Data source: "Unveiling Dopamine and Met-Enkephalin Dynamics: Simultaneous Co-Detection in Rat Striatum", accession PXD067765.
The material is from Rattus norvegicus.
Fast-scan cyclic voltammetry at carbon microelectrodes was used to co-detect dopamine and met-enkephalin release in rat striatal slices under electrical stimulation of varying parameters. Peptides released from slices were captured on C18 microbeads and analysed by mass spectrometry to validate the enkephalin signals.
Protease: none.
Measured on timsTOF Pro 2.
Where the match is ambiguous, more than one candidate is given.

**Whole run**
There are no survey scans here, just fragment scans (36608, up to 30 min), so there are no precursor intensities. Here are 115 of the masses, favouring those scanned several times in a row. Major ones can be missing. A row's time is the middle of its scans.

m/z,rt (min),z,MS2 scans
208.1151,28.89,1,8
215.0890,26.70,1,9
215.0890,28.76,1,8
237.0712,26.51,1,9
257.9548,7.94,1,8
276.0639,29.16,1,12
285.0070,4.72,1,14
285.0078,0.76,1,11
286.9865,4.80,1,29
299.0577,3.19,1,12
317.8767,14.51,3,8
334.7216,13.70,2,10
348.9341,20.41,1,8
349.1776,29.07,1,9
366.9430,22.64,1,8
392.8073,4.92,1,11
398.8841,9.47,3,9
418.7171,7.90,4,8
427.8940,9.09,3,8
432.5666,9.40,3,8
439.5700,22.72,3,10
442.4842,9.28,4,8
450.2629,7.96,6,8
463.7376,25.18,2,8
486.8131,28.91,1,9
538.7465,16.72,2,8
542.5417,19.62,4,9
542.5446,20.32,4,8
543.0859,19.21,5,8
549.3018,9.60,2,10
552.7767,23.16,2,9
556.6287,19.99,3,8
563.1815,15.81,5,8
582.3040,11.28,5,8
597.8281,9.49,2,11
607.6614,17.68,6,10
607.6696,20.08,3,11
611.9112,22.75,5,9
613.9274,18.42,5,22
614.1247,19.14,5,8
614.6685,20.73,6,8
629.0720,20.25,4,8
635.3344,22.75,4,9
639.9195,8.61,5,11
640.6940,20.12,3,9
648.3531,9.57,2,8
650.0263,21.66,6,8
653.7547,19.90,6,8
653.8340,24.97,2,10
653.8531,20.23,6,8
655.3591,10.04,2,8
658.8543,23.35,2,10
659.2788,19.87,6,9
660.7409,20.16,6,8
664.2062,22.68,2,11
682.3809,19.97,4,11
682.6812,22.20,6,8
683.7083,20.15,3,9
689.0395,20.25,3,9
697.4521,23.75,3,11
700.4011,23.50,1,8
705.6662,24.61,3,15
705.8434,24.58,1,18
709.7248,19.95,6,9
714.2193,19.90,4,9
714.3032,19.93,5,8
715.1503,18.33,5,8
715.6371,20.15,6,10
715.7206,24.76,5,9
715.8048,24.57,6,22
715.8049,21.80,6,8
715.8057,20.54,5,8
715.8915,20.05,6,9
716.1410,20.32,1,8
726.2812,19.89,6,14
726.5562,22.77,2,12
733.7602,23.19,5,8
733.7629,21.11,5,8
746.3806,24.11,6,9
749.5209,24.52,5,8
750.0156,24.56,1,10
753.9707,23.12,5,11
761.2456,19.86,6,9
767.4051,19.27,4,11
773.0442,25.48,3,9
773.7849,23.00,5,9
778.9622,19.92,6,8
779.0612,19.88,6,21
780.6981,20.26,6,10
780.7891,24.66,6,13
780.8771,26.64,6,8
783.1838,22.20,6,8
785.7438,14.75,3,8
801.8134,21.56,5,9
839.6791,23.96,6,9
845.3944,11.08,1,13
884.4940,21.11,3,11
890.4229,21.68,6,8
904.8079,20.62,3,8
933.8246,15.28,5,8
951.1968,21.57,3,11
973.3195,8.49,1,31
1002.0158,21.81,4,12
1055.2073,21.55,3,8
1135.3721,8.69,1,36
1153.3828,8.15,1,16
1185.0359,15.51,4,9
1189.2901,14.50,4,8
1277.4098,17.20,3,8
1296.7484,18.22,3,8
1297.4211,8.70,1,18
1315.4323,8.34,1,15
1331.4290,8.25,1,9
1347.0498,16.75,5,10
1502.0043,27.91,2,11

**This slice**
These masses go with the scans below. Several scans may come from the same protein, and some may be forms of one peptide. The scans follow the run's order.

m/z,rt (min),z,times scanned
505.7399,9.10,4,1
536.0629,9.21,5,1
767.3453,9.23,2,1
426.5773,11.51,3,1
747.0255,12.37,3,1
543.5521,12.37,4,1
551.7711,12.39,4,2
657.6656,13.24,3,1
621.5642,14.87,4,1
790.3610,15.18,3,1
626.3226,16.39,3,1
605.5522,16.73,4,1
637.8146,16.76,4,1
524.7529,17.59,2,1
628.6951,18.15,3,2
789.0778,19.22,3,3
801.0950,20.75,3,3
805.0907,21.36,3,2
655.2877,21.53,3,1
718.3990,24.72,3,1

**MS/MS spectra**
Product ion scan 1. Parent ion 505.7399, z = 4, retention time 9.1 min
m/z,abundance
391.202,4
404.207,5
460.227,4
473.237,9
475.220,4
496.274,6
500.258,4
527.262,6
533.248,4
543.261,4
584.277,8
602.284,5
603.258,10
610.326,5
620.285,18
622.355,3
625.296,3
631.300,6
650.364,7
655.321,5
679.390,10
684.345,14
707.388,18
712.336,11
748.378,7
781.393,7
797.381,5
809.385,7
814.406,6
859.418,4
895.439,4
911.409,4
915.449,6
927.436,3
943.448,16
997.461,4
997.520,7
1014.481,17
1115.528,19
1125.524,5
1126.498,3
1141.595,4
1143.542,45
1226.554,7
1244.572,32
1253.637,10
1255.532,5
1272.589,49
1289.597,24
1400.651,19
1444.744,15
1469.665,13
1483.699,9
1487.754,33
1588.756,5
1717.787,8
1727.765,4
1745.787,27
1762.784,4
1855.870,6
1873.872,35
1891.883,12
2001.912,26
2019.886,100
Proposed peptide: SVREARDEAEEKSEEKQ
Match confidence: 0.99
Next best: none
Source protein: RAN binding protein 1 (Ranbp1, D4A2G9)
Interpreted peaks:
- 1272.589: b11
- 1143.542: b10
- 1873.872: b16
- 1244.572: a11
- 1745.787: b15
- 1115.528: a10
- 1400.651: b12
- 620.285: y5
- 1014.481: b9
- 943.448: b8
- 1469.665: b13-H2O
- 603.258: y5-NH3
- 1717.787: a15
- 748.378: y6
- 1855.870: b16-H2O
- 814.406: b7
- 915.449: a8
- 1125.524: b10-H2O
- 602.284: y5-H2O
- 1255.532: b11-NH3
- 797.381: b7-NH3
- 404.207: y3
- 533.248: y4
- 859.418: y7-H2O
- 997.461: b9-NH3
- 1727.765: b15-H2O
- 625.296: b16+++
- 1126.498: b10-NH3

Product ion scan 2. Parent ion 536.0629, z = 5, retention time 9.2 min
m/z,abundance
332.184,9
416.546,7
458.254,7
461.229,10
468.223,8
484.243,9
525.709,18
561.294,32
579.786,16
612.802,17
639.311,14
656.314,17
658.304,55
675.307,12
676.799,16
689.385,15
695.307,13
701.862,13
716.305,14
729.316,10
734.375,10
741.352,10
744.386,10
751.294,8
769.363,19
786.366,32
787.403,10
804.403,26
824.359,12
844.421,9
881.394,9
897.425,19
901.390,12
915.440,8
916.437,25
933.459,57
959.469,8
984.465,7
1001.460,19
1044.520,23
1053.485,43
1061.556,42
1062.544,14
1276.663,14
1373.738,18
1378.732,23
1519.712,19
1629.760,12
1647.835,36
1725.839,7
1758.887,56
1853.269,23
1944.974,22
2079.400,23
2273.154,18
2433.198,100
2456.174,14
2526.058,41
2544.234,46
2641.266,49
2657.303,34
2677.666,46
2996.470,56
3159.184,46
Proposed peptide: DQEARTAEQKDETLKEDKTQGQK
Match confidence: 0.90
Next best: none
Source protein: Microtubule-associated protein 1A (Map1a, P34926)
Interpreted peaks:
- 2433.198: y21
- 933.459: y8
- 1758.887: y15-NH3
- 2544.234: y22-NH3
- 1061.556: y9
- 1647.835: y14
- 561.294: y5
- 804.403: y7
- 916.437: y8-NH3
- 1044.520: y9-NH3
- 1519.712: y13
- 689.385: y6
- 1062.544: y9 isotope
- 901.390: b8
- 787.403: y7-NH3
- 332.184: y3
- 915.440: y8-H2O
- 1725.839: b15-H2O

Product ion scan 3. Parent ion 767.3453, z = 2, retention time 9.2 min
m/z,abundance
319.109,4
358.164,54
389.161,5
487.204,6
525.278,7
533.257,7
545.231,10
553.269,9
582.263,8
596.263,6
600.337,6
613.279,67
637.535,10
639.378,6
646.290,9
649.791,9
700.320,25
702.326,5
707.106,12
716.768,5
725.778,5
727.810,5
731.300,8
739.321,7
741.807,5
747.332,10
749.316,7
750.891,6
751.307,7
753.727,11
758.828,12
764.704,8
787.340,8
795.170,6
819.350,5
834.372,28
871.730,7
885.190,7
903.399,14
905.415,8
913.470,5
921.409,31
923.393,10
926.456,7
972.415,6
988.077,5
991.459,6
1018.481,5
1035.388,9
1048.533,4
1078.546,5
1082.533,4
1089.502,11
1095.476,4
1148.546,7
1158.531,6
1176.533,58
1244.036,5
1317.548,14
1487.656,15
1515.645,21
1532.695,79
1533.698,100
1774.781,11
Proposed peptide: TSAEKETSSPASPQN
Match confidence: 0.99
Next best: none
Source protein: Microtubule-associated protein 1A (Map1a, P34926)
Interpreted peaks:
- 1533.698: precursor
- 613.279: y6
- 1176.533: b12
- 358.164: y3
- 921.409: b9
- 834.372: b8
- 700.320: y7
- 903.399: b9-H2O
- 758.828: precursor-NH3++
- 1089.502: b11
- 747.332: b7
- 545.231: b11++
- 646.290: b6
- 787.340: y8
- 1158.531: b12-H2O
- 596.263: y6-NH3
- 1018.481: b10
- 389.161: b4

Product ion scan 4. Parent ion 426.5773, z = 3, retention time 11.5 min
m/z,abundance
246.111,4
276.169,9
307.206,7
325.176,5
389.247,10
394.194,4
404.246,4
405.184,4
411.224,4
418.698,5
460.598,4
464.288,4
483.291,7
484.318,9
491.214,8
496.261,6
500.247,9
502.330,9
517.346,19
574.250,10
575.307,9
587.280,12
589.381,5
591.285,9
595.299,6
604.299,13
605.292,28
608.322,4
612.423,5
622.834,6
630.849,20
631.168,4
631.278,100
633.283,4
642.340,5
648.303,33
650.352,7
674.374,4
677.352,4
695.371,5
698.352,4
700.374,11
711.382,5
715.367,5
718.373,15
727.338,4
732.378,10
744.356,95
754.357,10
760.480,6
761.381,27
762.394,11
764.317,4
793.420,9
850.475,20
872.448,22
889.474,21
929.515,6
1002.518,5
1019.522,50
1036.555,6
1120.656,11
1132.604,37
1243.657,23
Proposed peptide: none found

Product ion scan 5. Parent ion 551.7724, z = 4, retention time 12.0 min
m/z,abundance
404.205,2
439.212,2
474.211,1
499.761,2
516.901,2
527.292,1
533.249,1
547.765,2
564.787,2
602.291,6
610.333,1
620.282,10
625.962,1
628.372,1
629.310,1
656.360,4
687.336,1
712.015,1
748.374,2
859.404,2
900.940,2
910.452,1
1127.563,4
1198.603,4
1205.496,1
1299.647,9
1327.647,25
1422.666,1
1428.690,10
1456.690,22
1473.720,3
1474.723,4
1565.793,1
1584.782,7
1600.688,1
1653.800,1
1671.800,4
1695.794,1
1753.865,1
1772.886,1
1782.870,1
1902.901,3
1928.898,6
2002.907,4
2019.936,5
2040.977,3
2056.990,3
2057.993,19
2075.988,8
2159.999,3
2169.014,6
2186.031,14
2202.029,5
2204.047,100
Against scan 1, the neutral mass is about 184.13 Da heavier. Recurring here: scan 1's y3, y4, y5 and y6. Moved by the same mass: scan 1's b8 to 1127.563 (b10 here), b9 to 1198.603 (b11 here), b10 to 1327.647 (b12 here), b11 to 1456.690 (b13 here), b12 to 1584.782 (b14 here).
Proposed peptide: ALSVREARDEAEEKSEEKQ
Match confidence: 0.99
Next best: none
Source protein: RAN binding protein 1 (Ranbp1, D4A2G9)
Interpreted peaks:
- 2204.047: precursor
- 1327.647: b12
- 1456.690: b13
- 2057.993: b18
- 1428.690: a13
- 620.282: y5
- 1299.647: a12
- 1584.782: b14
- 2019.936: y17
- 656.360: b6
- 1198.603: b11
- 2002.907: y17-NH3
- 1671.800: b15
- 1127.563: b10
- 2040.977: b18-NH3
- 499.761: b9++
- 404.205: y3
- 900.940: b16++
- 748.374: y6
- 439.212: y7++
- 516.901: y13+++
- 859.404: y7-H2O
- 1782.870: b16-H2O
- 474.211: internal EEKS
- 628.372: a6
- 533.249: y4
- 1653.800: b15-H2O

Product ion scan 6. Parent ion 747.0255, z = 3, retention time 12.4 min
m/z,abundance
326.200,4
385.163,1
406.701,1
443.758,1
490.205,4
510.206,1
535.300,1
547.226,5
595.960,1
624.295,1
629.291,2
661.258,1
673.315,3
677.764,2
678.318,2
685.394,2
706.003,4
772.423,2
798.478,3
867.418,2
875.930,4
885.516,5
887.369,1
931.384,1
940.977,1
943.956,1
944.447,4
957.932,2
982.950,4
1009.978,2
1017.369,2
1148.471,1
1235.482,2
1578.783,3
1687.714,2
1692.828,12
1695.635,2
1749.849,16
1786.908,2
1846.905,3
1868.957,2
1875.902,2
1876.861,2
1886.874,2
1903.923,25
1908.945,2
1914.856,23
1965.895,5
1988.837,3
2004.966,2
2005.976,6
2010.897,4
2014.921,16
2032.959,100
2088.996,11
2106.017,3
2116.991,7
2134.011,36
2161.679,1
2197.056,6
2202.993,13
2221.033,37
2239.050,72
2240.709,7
Proposed peptide: KKPSPFLSPSGDHEANGPGETS
Match confidence: 0.99
Next best: none
Source protein: Microtubule-associated protein 1A (Map1a, P34926)
Interpreted peaks:
- 2032.959: b20
- 2239.050: precursor
- 2134.011: b21
- 1903.923: b19
- 1749.849: b17
- 2014.921: b20-H2O
- 1692.828: b16
- 2116.991: b21-NH3
- 547.226: y6
- 885.516: b8
- 490.205: y5
- 982.950: y20-H2O++
- 1578.783: b15
- 1846.905: b18
- 798.478: b7
- 2106.017: a21
- 1875.902: a19
- 2004.966: a20
- 1886.874: b19-NH3
- 685.394: b6
- 677.764: y14++
- 943.956: b19-NH3++
- 661.258: y7
- 535.300: b10++
- 385.163: internal PGET

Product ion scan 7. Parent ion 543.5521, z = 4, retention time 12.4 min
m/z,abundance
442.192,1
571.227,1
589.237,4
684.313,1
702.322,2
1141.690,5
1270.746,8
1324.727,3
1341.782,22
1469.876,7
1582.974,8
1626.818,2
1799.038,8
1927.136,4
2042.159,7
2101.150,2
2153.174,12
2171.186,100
Proposed peptide: (+42.01)-SDKSELKAELERKKQRLA
Match confidence: 0.90
Next best: none
Source protein: Cytoplasmic dynein 1 intermediate chain 2 (Dync1i2, Q62871)
Interpreted peaks:
- 2171.186: precursor
- 1341.782: y11
- 1799.038: y15
- 1582.974: y13
- 1270.746: y10
- 1469.876: y12
- 2042.159: y17
- 1141.690: y9
- 589.237: b5
- 1927.136: y16
- 1324.727: y11-NH3
- 702.322: b6
- 684.313: b6-H2O
- 571.227: b5-H2O
- 442.192: b4-H2O

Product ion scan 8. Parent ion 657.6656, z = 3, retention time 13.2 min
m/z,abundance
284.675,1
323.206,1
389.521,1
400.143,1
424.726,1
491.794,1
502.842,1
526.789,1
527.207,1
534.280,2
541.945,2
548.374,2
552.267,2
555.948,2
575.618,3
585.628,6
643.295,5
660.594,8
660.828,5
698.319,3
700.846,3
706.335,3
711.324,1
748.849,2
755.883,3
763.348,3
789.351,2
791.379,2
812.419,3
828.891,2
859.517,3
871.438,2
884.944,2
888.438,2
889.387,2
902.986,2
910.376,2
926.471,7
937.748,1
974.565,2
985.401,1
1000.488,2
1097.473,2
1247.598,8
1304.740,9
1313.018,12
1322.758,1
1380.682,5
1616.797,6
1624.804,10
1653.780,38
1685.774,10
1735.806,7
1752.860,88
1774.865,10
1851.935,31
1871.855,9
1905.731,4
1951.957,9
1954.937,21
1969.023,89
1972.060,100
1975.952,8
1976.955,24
Proposed peptide: VPGTPTRTRHDEYLEVT
Match confidence: 0.90
Next best: none
Source protein: Microtubule-associated protein 1A (Map1a, P34926)
Interpreted peaks:
- 1752.860: b15
- 1851.935: b16
- 1774.865: y15
- 926.471: b16++
- 1616.797: y13
- 700.846: y11-H2O++
- 812.419: b14++

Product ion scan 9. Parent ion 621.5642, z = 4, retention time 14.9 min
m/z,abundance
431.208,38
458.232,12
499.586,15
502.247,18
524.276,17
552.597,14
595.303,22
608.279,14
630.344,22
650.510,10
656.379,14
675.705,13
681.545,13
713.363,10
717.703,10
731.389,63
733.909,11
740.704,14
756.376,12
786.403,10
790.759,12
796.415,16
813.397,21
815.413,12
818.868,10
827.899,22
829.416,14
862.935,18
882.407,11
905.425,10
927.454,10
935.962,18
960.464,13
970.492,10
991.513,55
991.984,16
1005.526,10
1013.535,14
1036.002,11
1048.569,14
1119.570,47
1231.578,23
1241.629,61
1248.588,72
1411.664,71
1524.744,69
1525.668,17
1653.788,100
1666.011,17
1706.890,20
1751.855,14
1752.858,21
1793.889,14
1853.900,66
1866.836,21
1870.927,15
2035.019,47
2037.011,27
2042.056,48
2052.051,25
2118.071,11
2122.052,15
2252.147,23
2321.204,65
Proposed peptide: PGTPTRTRHDEYLEVTKAPSLD
Match confidence: 0.90
Next best: none
Source protein: Microtubule-associated protein 1A (Map1a, P34926)
Interpreted peaks:
- 1653.788: b14
- 1411.664: b12
- 1524.744: b13
- 1853.900: b16
- 731.389: y7
- 2035.019: b18-H2O
- 431.208: y4
- 1231.578: b11-NH3
- 630.344: y6
- 1752.858: b15
- 502.247: y5
- 927.454: b16++

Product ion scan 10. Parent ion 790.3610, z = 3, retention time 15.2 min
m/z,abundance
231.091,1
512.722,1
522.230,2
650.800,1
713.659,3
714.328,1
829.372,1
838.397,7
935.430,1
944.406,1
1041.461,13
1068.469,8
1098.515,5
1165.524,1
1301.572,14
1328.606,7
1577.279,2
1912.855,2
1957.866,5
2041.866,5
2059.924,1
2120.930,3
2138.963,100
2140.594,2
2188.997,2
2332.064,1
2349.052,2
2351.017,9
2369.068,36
Proposed peptide: TEPEQREPTPYPDERSFQY
Match confidence: 0.99
Next best: none
Source protein: Microtubule-associated protein 1A (Map1a, P34926)
Interpreted peaks:
- 2138.963: y17
- 2369.068: precursor
- 1301.572: y10
- 1041.461: y8
- 1068.469: b9
- 1328.606: b11
- 2120.930: y17-H2O
- 713.659: y17+++
- 1912.855: b16
- 829.372: y6
- 944.406: y7
- 512.722: y8-NH3++
- 2059.924: b17
- 1165.524: b10
- 231.091: b2

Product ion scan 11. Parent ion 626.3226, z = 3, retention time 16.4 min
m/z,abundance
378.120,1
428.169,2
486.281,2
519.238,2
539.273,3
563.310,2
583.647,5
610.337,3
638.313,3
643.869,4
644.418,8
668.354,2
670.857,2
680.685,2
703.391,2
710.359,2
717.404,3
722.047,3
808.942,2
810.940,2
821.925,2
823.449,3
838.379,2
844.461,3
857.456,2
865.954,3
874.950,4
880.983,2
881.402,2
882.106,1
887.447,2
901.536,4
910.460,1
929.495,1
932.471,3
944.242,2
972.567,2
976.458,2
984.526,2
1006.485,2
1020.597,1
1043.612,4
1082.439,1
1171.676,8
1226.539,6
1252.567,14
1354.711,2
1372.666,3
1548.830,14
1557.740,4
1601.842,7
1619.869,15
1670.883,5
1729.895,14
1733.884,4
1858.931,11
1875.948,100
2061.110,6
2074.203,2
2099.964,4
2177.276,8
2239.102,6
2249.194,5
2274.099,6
Proposed peptide: (+42.01)-SQADFDKAAEEVKRLK
Match confidence: 0.99
Next best: none
Source protein: Acyl-CoA-binding protein (Dbi, P11030)
Interpreted peaks:
- 1619.869: y14
- 1729.895: y15-H2O
- 1548.830: y13
- 1601.842: y14-H2O
- 643.869: y11++
- 901.536: y7
- 1043.612: y9
- 717.404: y12++
- 865.954: b15++
- 972.567: y8

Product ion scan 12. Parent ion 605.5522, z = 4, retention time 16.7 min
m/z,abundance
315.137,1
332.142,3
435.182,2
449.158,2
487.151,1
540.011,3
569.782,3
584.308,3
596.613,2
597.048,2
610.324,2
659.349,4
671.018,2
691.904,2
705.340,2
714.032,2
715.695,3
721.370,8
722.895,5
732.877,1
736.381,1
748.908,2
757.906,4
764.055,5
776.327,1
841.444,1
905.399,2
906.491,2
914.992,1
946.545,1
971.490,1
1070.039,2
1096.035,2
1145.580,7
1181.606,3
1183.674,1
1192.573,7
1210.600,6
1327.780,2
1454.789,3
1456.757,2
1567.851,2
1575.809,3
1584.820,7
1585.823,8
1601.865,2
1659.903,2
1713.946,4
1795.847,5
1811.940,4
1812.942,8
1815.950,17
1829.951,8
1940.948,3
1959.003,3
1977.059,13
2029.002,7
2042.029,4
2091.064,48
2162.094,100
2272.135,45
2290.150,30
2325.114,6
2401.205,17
Relative to scan 11, this peptide measures about 542.23 Da heavier. Moved by the same mass, divided by the ion's charge: that scan's y9 to 1585.823 (y14 here), y11++ to 914.992 (y16++ here), y13 to 2091.064 (y18 here), y14 to 2162.094 (y19 here).
Proposed peptide: (+42.01)-SQADFDKAAEEVKRLKTQPTD
Match confidence: 0.90
Next best: none
Source protein: Acyl-CoA-binding protein (Dbi, P11030)
Interpreted peaks:
- 2162.094: y19
- 2091.064: y18
- 2272.135: y20-H2O
- 2290.150: y20
- 721.370: y19+++
- 1585.823: y14
- 1812.942: y16-NH3 isotope
- 1145.580: y20++
- 764.055: y20+++
- 1811.940: y16-NH3
- 1713.946: y15
- 659.349: y17+++
- 757.906: y13++
- 332.142: y3
- 1959.003: y17-NH3
- 610.324: y16+++
- 905.399: b8
- 748.908: y13-H2O++
- 449.158: internal ADFD
- 1567.851: y14-H2O
- 914.992: y16++
- 971.490: b17-H2O++

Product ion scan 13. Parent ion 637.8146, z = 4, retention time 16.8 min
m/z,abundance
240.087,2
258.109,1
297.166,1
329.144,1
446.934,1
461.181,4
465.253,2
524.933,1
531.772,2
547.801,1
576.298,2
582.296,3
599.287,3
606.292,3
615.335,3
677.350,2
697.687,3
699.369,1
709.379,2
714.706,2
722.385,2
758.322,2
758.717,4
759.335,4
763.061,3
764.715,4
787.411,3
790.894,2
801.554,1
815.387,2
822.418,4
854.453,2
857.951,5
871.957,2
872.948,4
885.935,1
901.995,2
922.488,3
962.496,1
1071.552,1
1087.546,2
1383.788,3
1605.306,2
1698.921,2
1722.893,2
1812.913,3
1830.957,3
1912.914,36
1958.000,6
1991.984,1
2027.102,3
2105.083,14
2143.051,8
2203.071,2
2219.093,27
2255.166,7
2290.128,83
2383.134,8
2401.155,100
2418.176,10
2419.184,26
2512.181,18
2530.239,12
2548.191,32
Against scan 12, the neutral mass is about 129.05 Da heavier. Shifted by that mass, divided by the ion's charge: scan 12's y3 to 461.181 (y4 here), y13++ to 822.418 (y14++ here), y20 to 2419.184 (y21 here).
Proposed peptide: (+42.01)-SQADFDKAAEEVKRLKTQPTDE
Match confidence: 0.99
Next best: none
Source protein: Acyl-CoA-binding protein (Dbi, P11030)
Interpreted peaks:
- 2401.155: b21
- 2419.184: y21
- 2105.083: y18
- 2383.134: b21-H2O
- 1958.000: y17
- 857.951: y15++
- 822.418: y14++
- 461.181: y4
- 722.385: y12++
- 240.087: b2-H2O
- 1087.546: y9
- 2203.071: y19-NH3
- 524.933: y13+++
- 258.109: b2
- 329.144: b3

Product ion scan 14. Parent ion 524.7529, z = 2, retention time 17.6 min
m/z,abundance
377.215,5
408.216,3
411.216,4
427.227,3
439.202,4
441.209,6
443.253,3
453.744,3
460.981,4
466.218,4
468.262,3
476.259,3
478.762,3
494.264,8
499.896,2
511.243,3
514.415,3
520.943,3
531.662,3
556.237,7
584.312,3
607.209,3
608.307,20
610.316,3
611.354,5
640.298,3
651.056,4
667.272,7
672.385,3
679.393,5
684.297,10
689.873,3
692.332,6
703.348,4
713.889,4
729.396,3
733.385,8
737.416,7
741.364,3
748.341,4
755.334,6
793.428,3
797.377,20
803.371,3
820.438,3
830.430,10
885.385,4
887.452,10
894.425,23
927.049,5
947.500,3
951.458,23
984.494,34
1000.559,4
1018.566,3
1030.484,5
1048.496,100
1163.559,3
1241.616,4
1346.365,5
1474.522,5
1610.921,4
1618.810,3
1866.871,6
Proposed peptide: PGPLQDM(+15.99)FK
Match confidence: 0.99
Next best: none
Source protein: Complexin-2 (Cplx2, P84087) (or a close relative)
Interpreted peaks:
- 1048.496: precursor
- 951.458: y8
- 894.425: y7
- 797.377: y6
- 608.307: b6
- 887.452: y8-CH4SO
- 830.430: y7-CH4SO
- 684.297: y5
- 733.385: y6-CH4SO
- 667.272: y5-NH3
- 556.237: y4
- 755.334: b7
- 441.209: y3
- 377.215: y3-CH4SO
- 439.202: y7-NH3++
- 885.385: b8-NH3
- 476.259: b5-NH3

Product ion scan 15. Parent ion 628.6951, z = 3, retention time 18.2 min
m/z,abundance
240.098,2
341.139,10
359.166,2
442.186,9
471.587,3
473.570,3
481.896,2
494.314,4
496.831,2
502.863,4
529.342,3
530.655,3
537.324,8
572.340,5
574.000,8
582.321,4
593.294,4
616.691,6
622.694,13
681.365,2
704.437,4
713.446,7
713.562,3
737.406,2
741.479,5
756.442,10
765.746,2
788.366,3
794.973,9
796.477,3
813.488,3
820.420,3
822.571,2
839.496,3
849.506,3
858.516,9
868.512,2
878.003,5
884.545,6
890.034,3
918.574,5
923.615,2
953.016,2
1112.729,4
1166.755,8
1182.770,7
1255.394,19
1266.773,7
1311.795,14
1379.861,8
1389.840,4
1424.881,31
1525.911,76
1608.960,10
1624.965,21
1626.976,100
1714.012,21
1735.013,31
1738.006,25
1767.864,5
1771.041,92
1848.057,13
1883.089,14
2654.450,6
Proposed peptide: (+42.01)-AGSTTIEAVKRKIQVLQ
Match confidence: 0.99
Next best: none
Source protein: Tropomyosin alpha-3 chain (Tpm3, Q63610)
Interpreted peaks:
- 1626.976: y14
- 1771.041: y16
- 1525.911: b14
- 1424.881: y12
- 1738.006: b16
- 1714.012: y15
- 1624.965: b15
- 1311.795: y11
- 622.694: precursor-H2O+++
- 341.139: b4-H2O
- 1608.960: y14-H2O
- 442.186: b5-H2O
- 1182.770: y10
- 884.545: y7
- 704.437: y12-NH3++
- 359.166: b4
- 240.098: b3-H2O

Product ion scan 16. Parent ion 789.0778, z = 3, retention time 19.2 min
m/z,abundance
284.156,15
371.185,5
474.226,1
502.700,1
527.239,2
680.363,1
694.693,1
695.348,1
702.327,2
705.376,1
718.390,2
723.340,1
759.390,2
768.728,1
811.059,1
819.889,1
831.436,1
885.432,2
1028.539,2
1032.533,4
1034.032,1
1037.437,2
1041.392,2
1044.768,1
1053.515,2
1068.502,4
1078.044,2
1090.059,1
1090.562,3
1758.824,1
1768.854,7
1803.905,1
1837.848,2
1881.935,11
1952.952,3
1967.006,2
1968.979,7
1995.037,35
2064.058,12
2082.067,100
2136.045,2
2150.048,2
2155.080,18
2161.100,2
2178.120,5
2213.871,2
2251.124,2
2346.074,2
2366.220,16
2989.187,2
Proposed peptide: LPPEEEDKLTRSPFEIISPPA
Match confidence: 0.90
Next best: none
Source protein: Microtubule-associated protein 1A (Map1a, P34926)
Interpreted peaks:
- 2082.067: b18
- 1995.037: b17
- 2155.080: y19
- 284.156: y3
- 2064.058: b18-H2O
- 1881.935: b16
- 1768.854: b15
- 371.185: y4
- 1032.533: b18-H2O++
- 1090.562: b19++ isotope
- 2161.100: b19-H2O
- 1078.044: y19++
- 1090.059: b19++
- 705.376: y13-H2O++

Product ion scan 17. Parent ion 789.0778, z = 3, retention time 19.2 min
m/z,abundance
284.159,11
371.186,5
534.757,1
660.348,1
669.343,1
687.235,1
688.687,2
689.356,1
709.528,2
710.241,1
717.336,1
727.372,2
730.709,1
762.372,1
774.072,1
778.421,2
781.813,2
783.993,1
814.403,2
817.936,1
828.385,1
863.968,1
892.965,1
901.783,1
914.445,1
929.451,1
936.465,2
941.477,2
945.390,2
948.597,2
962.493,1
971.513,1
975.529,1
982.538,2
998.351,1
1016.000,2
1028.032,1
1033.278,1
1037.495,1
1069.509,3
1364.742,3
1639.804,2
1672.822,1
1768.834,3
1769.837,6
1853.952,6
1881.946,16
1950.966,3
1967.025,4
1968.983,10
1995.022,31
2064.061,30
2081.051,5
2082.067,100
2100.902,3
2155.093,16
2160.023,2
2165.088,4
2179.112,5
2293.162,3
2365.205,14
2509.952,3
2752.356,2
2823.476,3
The same precursor as scan 16 and at about the same time. The peaks in common include scan 16's b15, b16, b17, b18, y3, y4 and y19.
Proposed peptide: LPPEEEDKLTRSPFEIISPPA
Match confidence: 0.90
Next best: none
Source protein: Microtubule-associated protein 1A (Map1a, P34926)
Interpreted peaks:
- 2082.067: b18
- 1995.022: b17
- 2064.061: b18-H2O
- 2155.093: y19
- 1881.946: b16
- 2365.205: precursor
- 284.159: y3
- 1853.952: a16
- 2179.112: b19
- 371.186: y4
- 1967.025: a17
- 1069.509: y19-NH3++
- 1768.834: b15
- 941.477: b16++
- 1639.804: b14
- 689.356: b12-H2O++

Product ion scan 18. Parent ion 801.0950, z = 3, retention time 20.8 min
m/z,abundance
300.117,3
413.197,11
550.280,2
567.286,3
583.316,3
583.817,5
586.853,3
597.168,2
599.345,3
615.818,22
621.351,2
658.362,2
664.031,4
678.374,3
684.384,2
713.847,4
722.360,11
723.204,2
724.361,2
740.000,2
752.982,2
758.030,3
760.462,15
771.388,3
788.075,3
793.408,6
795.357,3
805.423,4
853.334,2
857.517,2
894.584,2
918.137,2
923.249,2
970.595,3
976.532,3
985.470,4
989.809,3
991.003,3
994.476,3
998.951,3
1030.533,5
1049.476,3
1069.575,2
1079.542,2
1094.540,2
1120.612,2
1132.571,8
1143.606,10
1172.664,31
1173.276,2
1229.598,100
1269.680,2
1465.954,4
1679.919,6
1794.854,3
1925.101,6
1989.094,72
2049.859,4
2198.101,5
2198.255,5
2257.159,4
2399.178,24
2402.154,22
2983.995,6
Proposed peptide: SDPIPGAKPLPVPPELAPFVGRM(+15.99)
Match confidence: 0.85
Next best: SDPIPGAKPLPVPPELAP(+15.99)FVGRM (prob. 0.05)
Too few site-determining ions to place the modification firmly.
Source protein: BAR/IMD domain-containing adapter protein 2 (Baiap2, Q6GMN2)
Interpreted peaks under the best match:
- 1229.598: y11
- 1989.094: y19
- 1172.664: b12
- 413.197: b4
- 722.360: y6
- 1132.571: y10
- 1925.101: y19-CH4SO
- 793.408: y7
- 1679.919: b17
- 586.853: b12++
- 300.117: b3
- 976.532: b10
- 567.286: b6
- 658.362: y6-CH4SO
- 1269.680: b13

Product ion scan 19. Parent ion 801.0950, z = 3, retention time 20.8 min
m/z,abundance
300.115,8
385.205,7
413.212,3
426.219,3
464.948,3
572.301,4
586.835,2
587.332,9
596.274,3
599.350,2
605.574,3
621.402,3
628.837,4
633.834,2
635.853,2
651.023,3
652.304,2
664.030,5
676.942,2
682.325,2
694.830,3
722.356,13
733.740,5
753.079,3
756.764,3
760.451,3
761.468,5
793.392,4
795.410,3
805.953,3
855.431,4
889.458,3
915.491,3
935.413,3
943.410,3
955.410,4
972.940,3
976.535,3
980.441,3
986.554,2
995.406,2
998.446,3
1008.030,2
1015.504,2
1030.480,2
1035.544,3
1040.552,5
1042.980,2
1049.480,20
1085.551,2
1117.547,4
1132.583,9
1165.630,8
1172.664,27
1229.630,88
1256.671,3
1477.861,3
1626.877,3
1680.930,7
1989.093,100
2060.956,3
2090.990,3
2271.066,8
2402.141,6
The same precursor as scan 18 and at about the same time. Recurring here: that scan's b3, b10, b12, y6, y7, y10 and y19.
Proposed peptide: SDPIPGAKPLPVPPELAPFVGRM(+15.99)
Match confidence: 0.85
Next best: SDPIPGAKPLPVPPELAP(+15.99)FVGRM (prob. 0.05)
Too few site-determining ions to place the modification firmly.
Source protein: BAR/IMD domain-containing adapter protein 2 (Baiap2, Q6GMN2)
Interpreted peaks under the best match:
- 1989.093: y19
- 1229.630: y11
- 1172.664: b12
- 722.356: y6
- 1132.583: y10
- 300.115: b3
- 1165.630: y11-CH4SO
- 385.205: a4
- 733.740: y21+++
- 1040.552: b21++
- 793.392: y7
- 1035.544: y9
- 976.535: b10
- 1477.861: b15-H2O
- 413.212: b4
- 889.458: y8-NH3
- 795.410: precursor-NH3+++
- 586.835: b12++
- 986.554: y19-NH3++

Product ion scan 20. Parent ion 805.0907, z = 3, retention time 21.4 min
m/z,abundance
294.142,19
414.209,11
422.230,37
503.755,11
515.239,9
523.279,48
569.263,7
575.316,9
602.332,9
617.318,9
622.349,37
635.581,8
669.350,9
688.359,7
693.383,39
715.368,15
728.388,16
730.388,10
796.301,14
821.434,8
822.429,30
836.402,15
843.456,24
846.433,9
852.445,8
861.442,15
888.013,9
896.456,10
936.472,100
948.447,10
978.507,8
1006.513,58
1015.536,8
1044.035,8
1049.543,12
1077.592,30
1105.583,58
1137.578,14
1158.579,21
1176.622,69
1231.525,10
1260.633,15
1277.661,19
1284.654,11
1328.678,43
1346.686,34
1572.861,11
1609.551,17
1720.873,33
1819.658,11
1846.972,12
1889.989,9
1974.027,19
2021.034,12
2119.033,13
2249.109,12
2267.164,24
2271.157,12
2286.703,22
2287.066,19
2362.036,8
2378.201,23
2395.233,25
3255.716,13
Proposed peptide: GLTTKNLDYVATSINEAVTKFQ
Match confidence: 0.99
Next best: none
Source protein: Aspartate aminotransferase, cytoplasmic (Got1, P13221)
Interpreted peaks:
- 936.472: y8
- 1176.622: b11
- 1105.583: b10
- 1006.513: b9
- 523.279: y4
- 693.383: y6
- 622.349: y5
- 422.230: y3
- 1346.686: b13-H2O
- 1720.873: b16
- 822.429: y7
- 1077.592: a10
- 843.456: b8
- 2267.164: b21
- 1158.579: b11-H2O
- 1277.661: b12
- 1974.027: b19-H2O
- 294.142: y2
- 1260.633: b12-NH3
- 1049.543: y9
- 2249.109: b21-H2O
- 503.755: b9++
- 896.456: b17++
- 948.447: y17-NH3++
- 730.388: b14-H2O++
- 852.445: b16-NH3++
- 978.507: a9

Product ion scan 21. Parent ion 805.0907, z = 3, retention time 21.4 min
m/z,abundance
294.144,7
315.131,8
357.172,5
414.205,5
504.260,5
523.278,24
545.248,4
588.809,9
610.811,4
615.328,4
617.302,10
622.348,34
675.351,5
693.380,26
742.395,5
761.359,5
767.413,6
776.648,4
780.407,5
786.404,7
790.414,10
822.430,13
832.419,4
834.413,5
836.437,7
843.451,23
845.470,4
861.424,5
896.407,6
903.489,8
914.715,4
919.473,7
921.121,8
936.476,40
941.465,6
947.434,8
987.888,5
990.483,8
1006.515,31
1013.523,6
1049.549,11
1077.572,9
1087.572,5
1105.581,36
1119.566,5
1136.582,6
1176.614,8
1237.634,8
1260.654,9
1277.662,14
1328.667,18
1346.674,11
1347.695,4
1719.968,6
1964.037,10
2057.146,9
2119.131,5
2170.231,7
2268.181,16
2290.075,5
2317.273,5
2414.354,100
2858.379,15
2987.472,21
Same precursor as scan 20 and at about the same time. Shared peaks include that scan's b12, y2, y4, y5, y6, y7, y8 and y9.
Proposed peptide: GLTTKNLDYVATSINEAVTKFQ
Match confidence: 0.99
Next best: none
Source protein: Aspartate aminotransferase, cytoplasmic (Got1, P13221)
Interpreted peaks:
- 936.476: y8
- 1105.581: b10
- 622.348: y5
- 1006.515: b9
- 693.380: y6
- 523.278: y4
- 843.451: b8
- 1277.662: b12
- 822.430: y7
- 1049.549: y9
- 1346.674: b13-H2O
- 1077.572: a10
- 588.809: b11++
- 1260.654: b12-NH3
- 1237.634: y11
- 1176.614: b11
- 315.131: internal NEA
- 294.144: y2
- 1136.582: y10
- 1087.572: b10-H2O
- 1119.566: y10-NH3
- 357.172: internal INE
- 834.413: y15-H2O++
- 610.811: y11-NH3++
- 615.328: b6
- 1347.695: b13-H2O isotope

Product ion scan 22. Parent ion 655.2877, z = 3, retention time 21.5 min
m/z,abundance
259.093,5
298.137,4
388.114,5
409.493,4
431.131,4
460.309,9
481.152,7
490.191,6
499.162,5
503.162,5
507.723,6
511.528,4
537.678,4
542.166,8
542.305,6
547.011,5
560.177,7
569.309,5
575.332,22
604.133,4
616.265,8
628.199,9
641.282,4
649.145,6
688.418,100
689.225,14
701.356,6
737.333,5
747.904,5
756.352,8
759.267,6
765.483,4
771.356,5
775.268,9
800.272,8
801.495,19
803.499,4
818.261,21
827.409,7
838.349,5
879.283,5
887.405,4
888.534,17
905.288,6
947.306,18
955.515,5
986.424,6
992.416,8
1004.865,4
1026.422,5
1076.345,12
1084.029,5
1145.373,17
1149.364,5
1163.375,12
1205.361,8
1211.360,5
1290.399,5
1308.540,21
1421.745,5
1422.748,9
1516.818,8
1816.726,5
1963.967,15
Proposed peptide: GDEEEEEEESILDTVLK
Match confidence: 0.99
Next best: none
Source protein: Complexin-2 (Cplx2, P84087)
Interpreted peaks:
- 688.418: y6
- 575.332: y5
- 818.261: b7
- 801.495: y7
- 947.306: b8
- 888.534: y8
- 1145.373: b10-H2O
- 689.225: b6
- 1076.345: b9
- 1163.375: b10
- 460.309: y4
- 542.166: b5-H2O
- 560.177: b5
- 259.093: internal EE
- 503.162: internal DEEE
- 431.131: b4
- 887.405: y15-H2O++

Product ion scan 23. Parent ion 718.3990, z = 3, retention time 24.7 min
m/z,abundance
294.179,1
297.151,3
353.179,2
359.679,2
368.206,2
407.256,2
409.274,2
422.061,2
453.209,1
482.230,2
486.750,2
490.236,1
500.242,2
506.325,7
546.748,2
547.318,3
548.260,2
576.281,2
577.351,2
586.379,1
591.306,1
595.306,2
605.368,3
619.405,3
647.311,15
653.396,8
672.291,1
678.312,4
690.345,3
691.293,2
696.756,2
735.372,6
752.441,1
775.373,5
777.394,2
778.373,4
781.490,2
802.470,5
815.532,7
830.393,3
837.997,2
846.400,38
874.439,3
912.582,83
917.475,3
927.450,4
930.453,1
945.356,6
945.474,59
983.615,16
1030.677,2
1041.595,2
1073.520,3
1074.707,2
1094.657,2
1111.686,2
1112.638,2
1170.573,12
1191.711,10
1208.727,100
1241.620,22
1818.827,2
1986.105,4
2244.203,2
Proposed peptide: APPSFFAQVPQAPPVLVFKL
Match confidence: 0.99
Next best: none
Source protein: Aspartate aminotransferase, cytoplasmic (Got1, P13221)
Interpreted peaks:
- 1208.727: y11
- 912.582: y8
- 945.474: b9
- 846.400: b8
- 1241.620: b12
- 983.615: y9
- 647.311: b6
- 1170.573: b11
- 1191.711: y11-NH3
- 653.396: internal PPVLVF
- 815.532: y7
- 506.325: y4
- 678.312: internal PSFFAQ
- 927.450: b9-H2O
- 297.151: internal PQA
- 917.475: a9
- 619.405: y5
- 500.242: b5
- 482.230: b5-H2O
- 353.179: b4
- 407.256: y3
- 409.274: internal PVLV
- 1094.657: y10-NH3
- 1111.686: y10
- 1041.595: y19++
- 576.281: internal PPSFF
- 294.179: internal PPV
- 453.209: internal SFFA

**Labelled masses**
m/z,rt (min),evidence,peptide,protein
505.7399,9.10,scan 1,SVREARDEAEEKSEEKQ,Ranbp1
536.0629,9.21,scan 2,DQEARTAEQKDETLKEDKTQGQK,Map1a
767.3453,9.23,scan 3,TSAEKETSSPASPQN,Map1a
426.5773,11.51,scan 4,no label,-
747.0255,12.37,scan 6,KKPSPFLSPSGDHEANGPGETS,Map1a
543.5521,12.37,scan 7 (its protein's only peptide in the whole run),(+42.01)-SDKSELKAELERKKQRLA,Dync1i2 (rests on one peptide)
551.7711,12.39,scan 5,ALSVREARDEAEEKSEEKQ,Ranbp1
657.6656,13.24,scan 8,VPGTPTRTRHDEYLEVT,Map1a
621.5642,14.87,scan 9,PGTPTRTRHDEYLEVTKAPSLD,Map1a
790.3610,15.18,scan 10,TEPEQREPTPYPDERSFQY,Map1a
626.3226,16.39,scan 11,(+42.01)-SQADFDKAAEEVKRLK,Dbi
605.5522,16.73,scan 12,(+42.01)-SQADFDKAAEEVKRLKTQPTD,Dbi
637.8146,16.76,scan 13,(+42.01)-SQADFDKAAEEVKRLKTQPTDE,Dbi
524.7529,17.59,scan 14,PGPLQDM(+15.99)FK,Cplx2 (or a close relative)
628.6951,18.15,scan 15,(+42.01)-AGSTTIEAVKRKIQVLQ,Tpm3
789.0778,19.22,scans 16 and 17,LPPEEEDKLTRSPFEIISPPA,Map1a
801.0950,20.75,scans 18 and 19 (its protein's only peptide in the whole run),SDPIPGAKPLPVPPELAPFVGRM(+15.99) (site uncertain),Baiap2 (rests on one peptide)
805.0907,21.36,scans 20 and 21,GLTTKNLDYVATSINEAVTKFQ,Got1
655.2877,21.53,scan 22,GDEEEEEEESILDTVLK,Cplx2
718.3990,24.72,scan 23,APPSFFAQVPQAPPVLVFKL,Got1

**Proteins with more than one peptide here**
- Scans 1 and 5: 2 peptides of RAN binding protein 1 (Ranbp1, D4A2G9). These scans cover residues 201-219 of its 219 residues.
- Scans 2, 3, 6, 8, 9, 10, 16 and 17: 7 peptides of Microtubule-associated protein 1A (Map1a, P34926). These scans cover residues 1526-1548, 1746-1766, 1915-1933, 1977-1991, 2174-2196 and 2320-2341 of its 2774 residues.
- Scans 11, 12 and 13: 3 peptides of Acyl-CoA-binding protein (Dbi, P11030). These scans cover residues 2-23 of its 87 residues.
- Scans 14 and 22: 2 peptides of Complexin-2 (Cplx2, P84087). These scans cover residues 106-122 and 125-133 of its 134 residues. 1 of the peptides could also come from a close relative.
- Scans 20, 21 and 23: 2 peptides of Aspartate aminotransferase, cytoplasmic (Got1, P13221). These scans cover residues 2-21 and 392-413 of its 413 residues.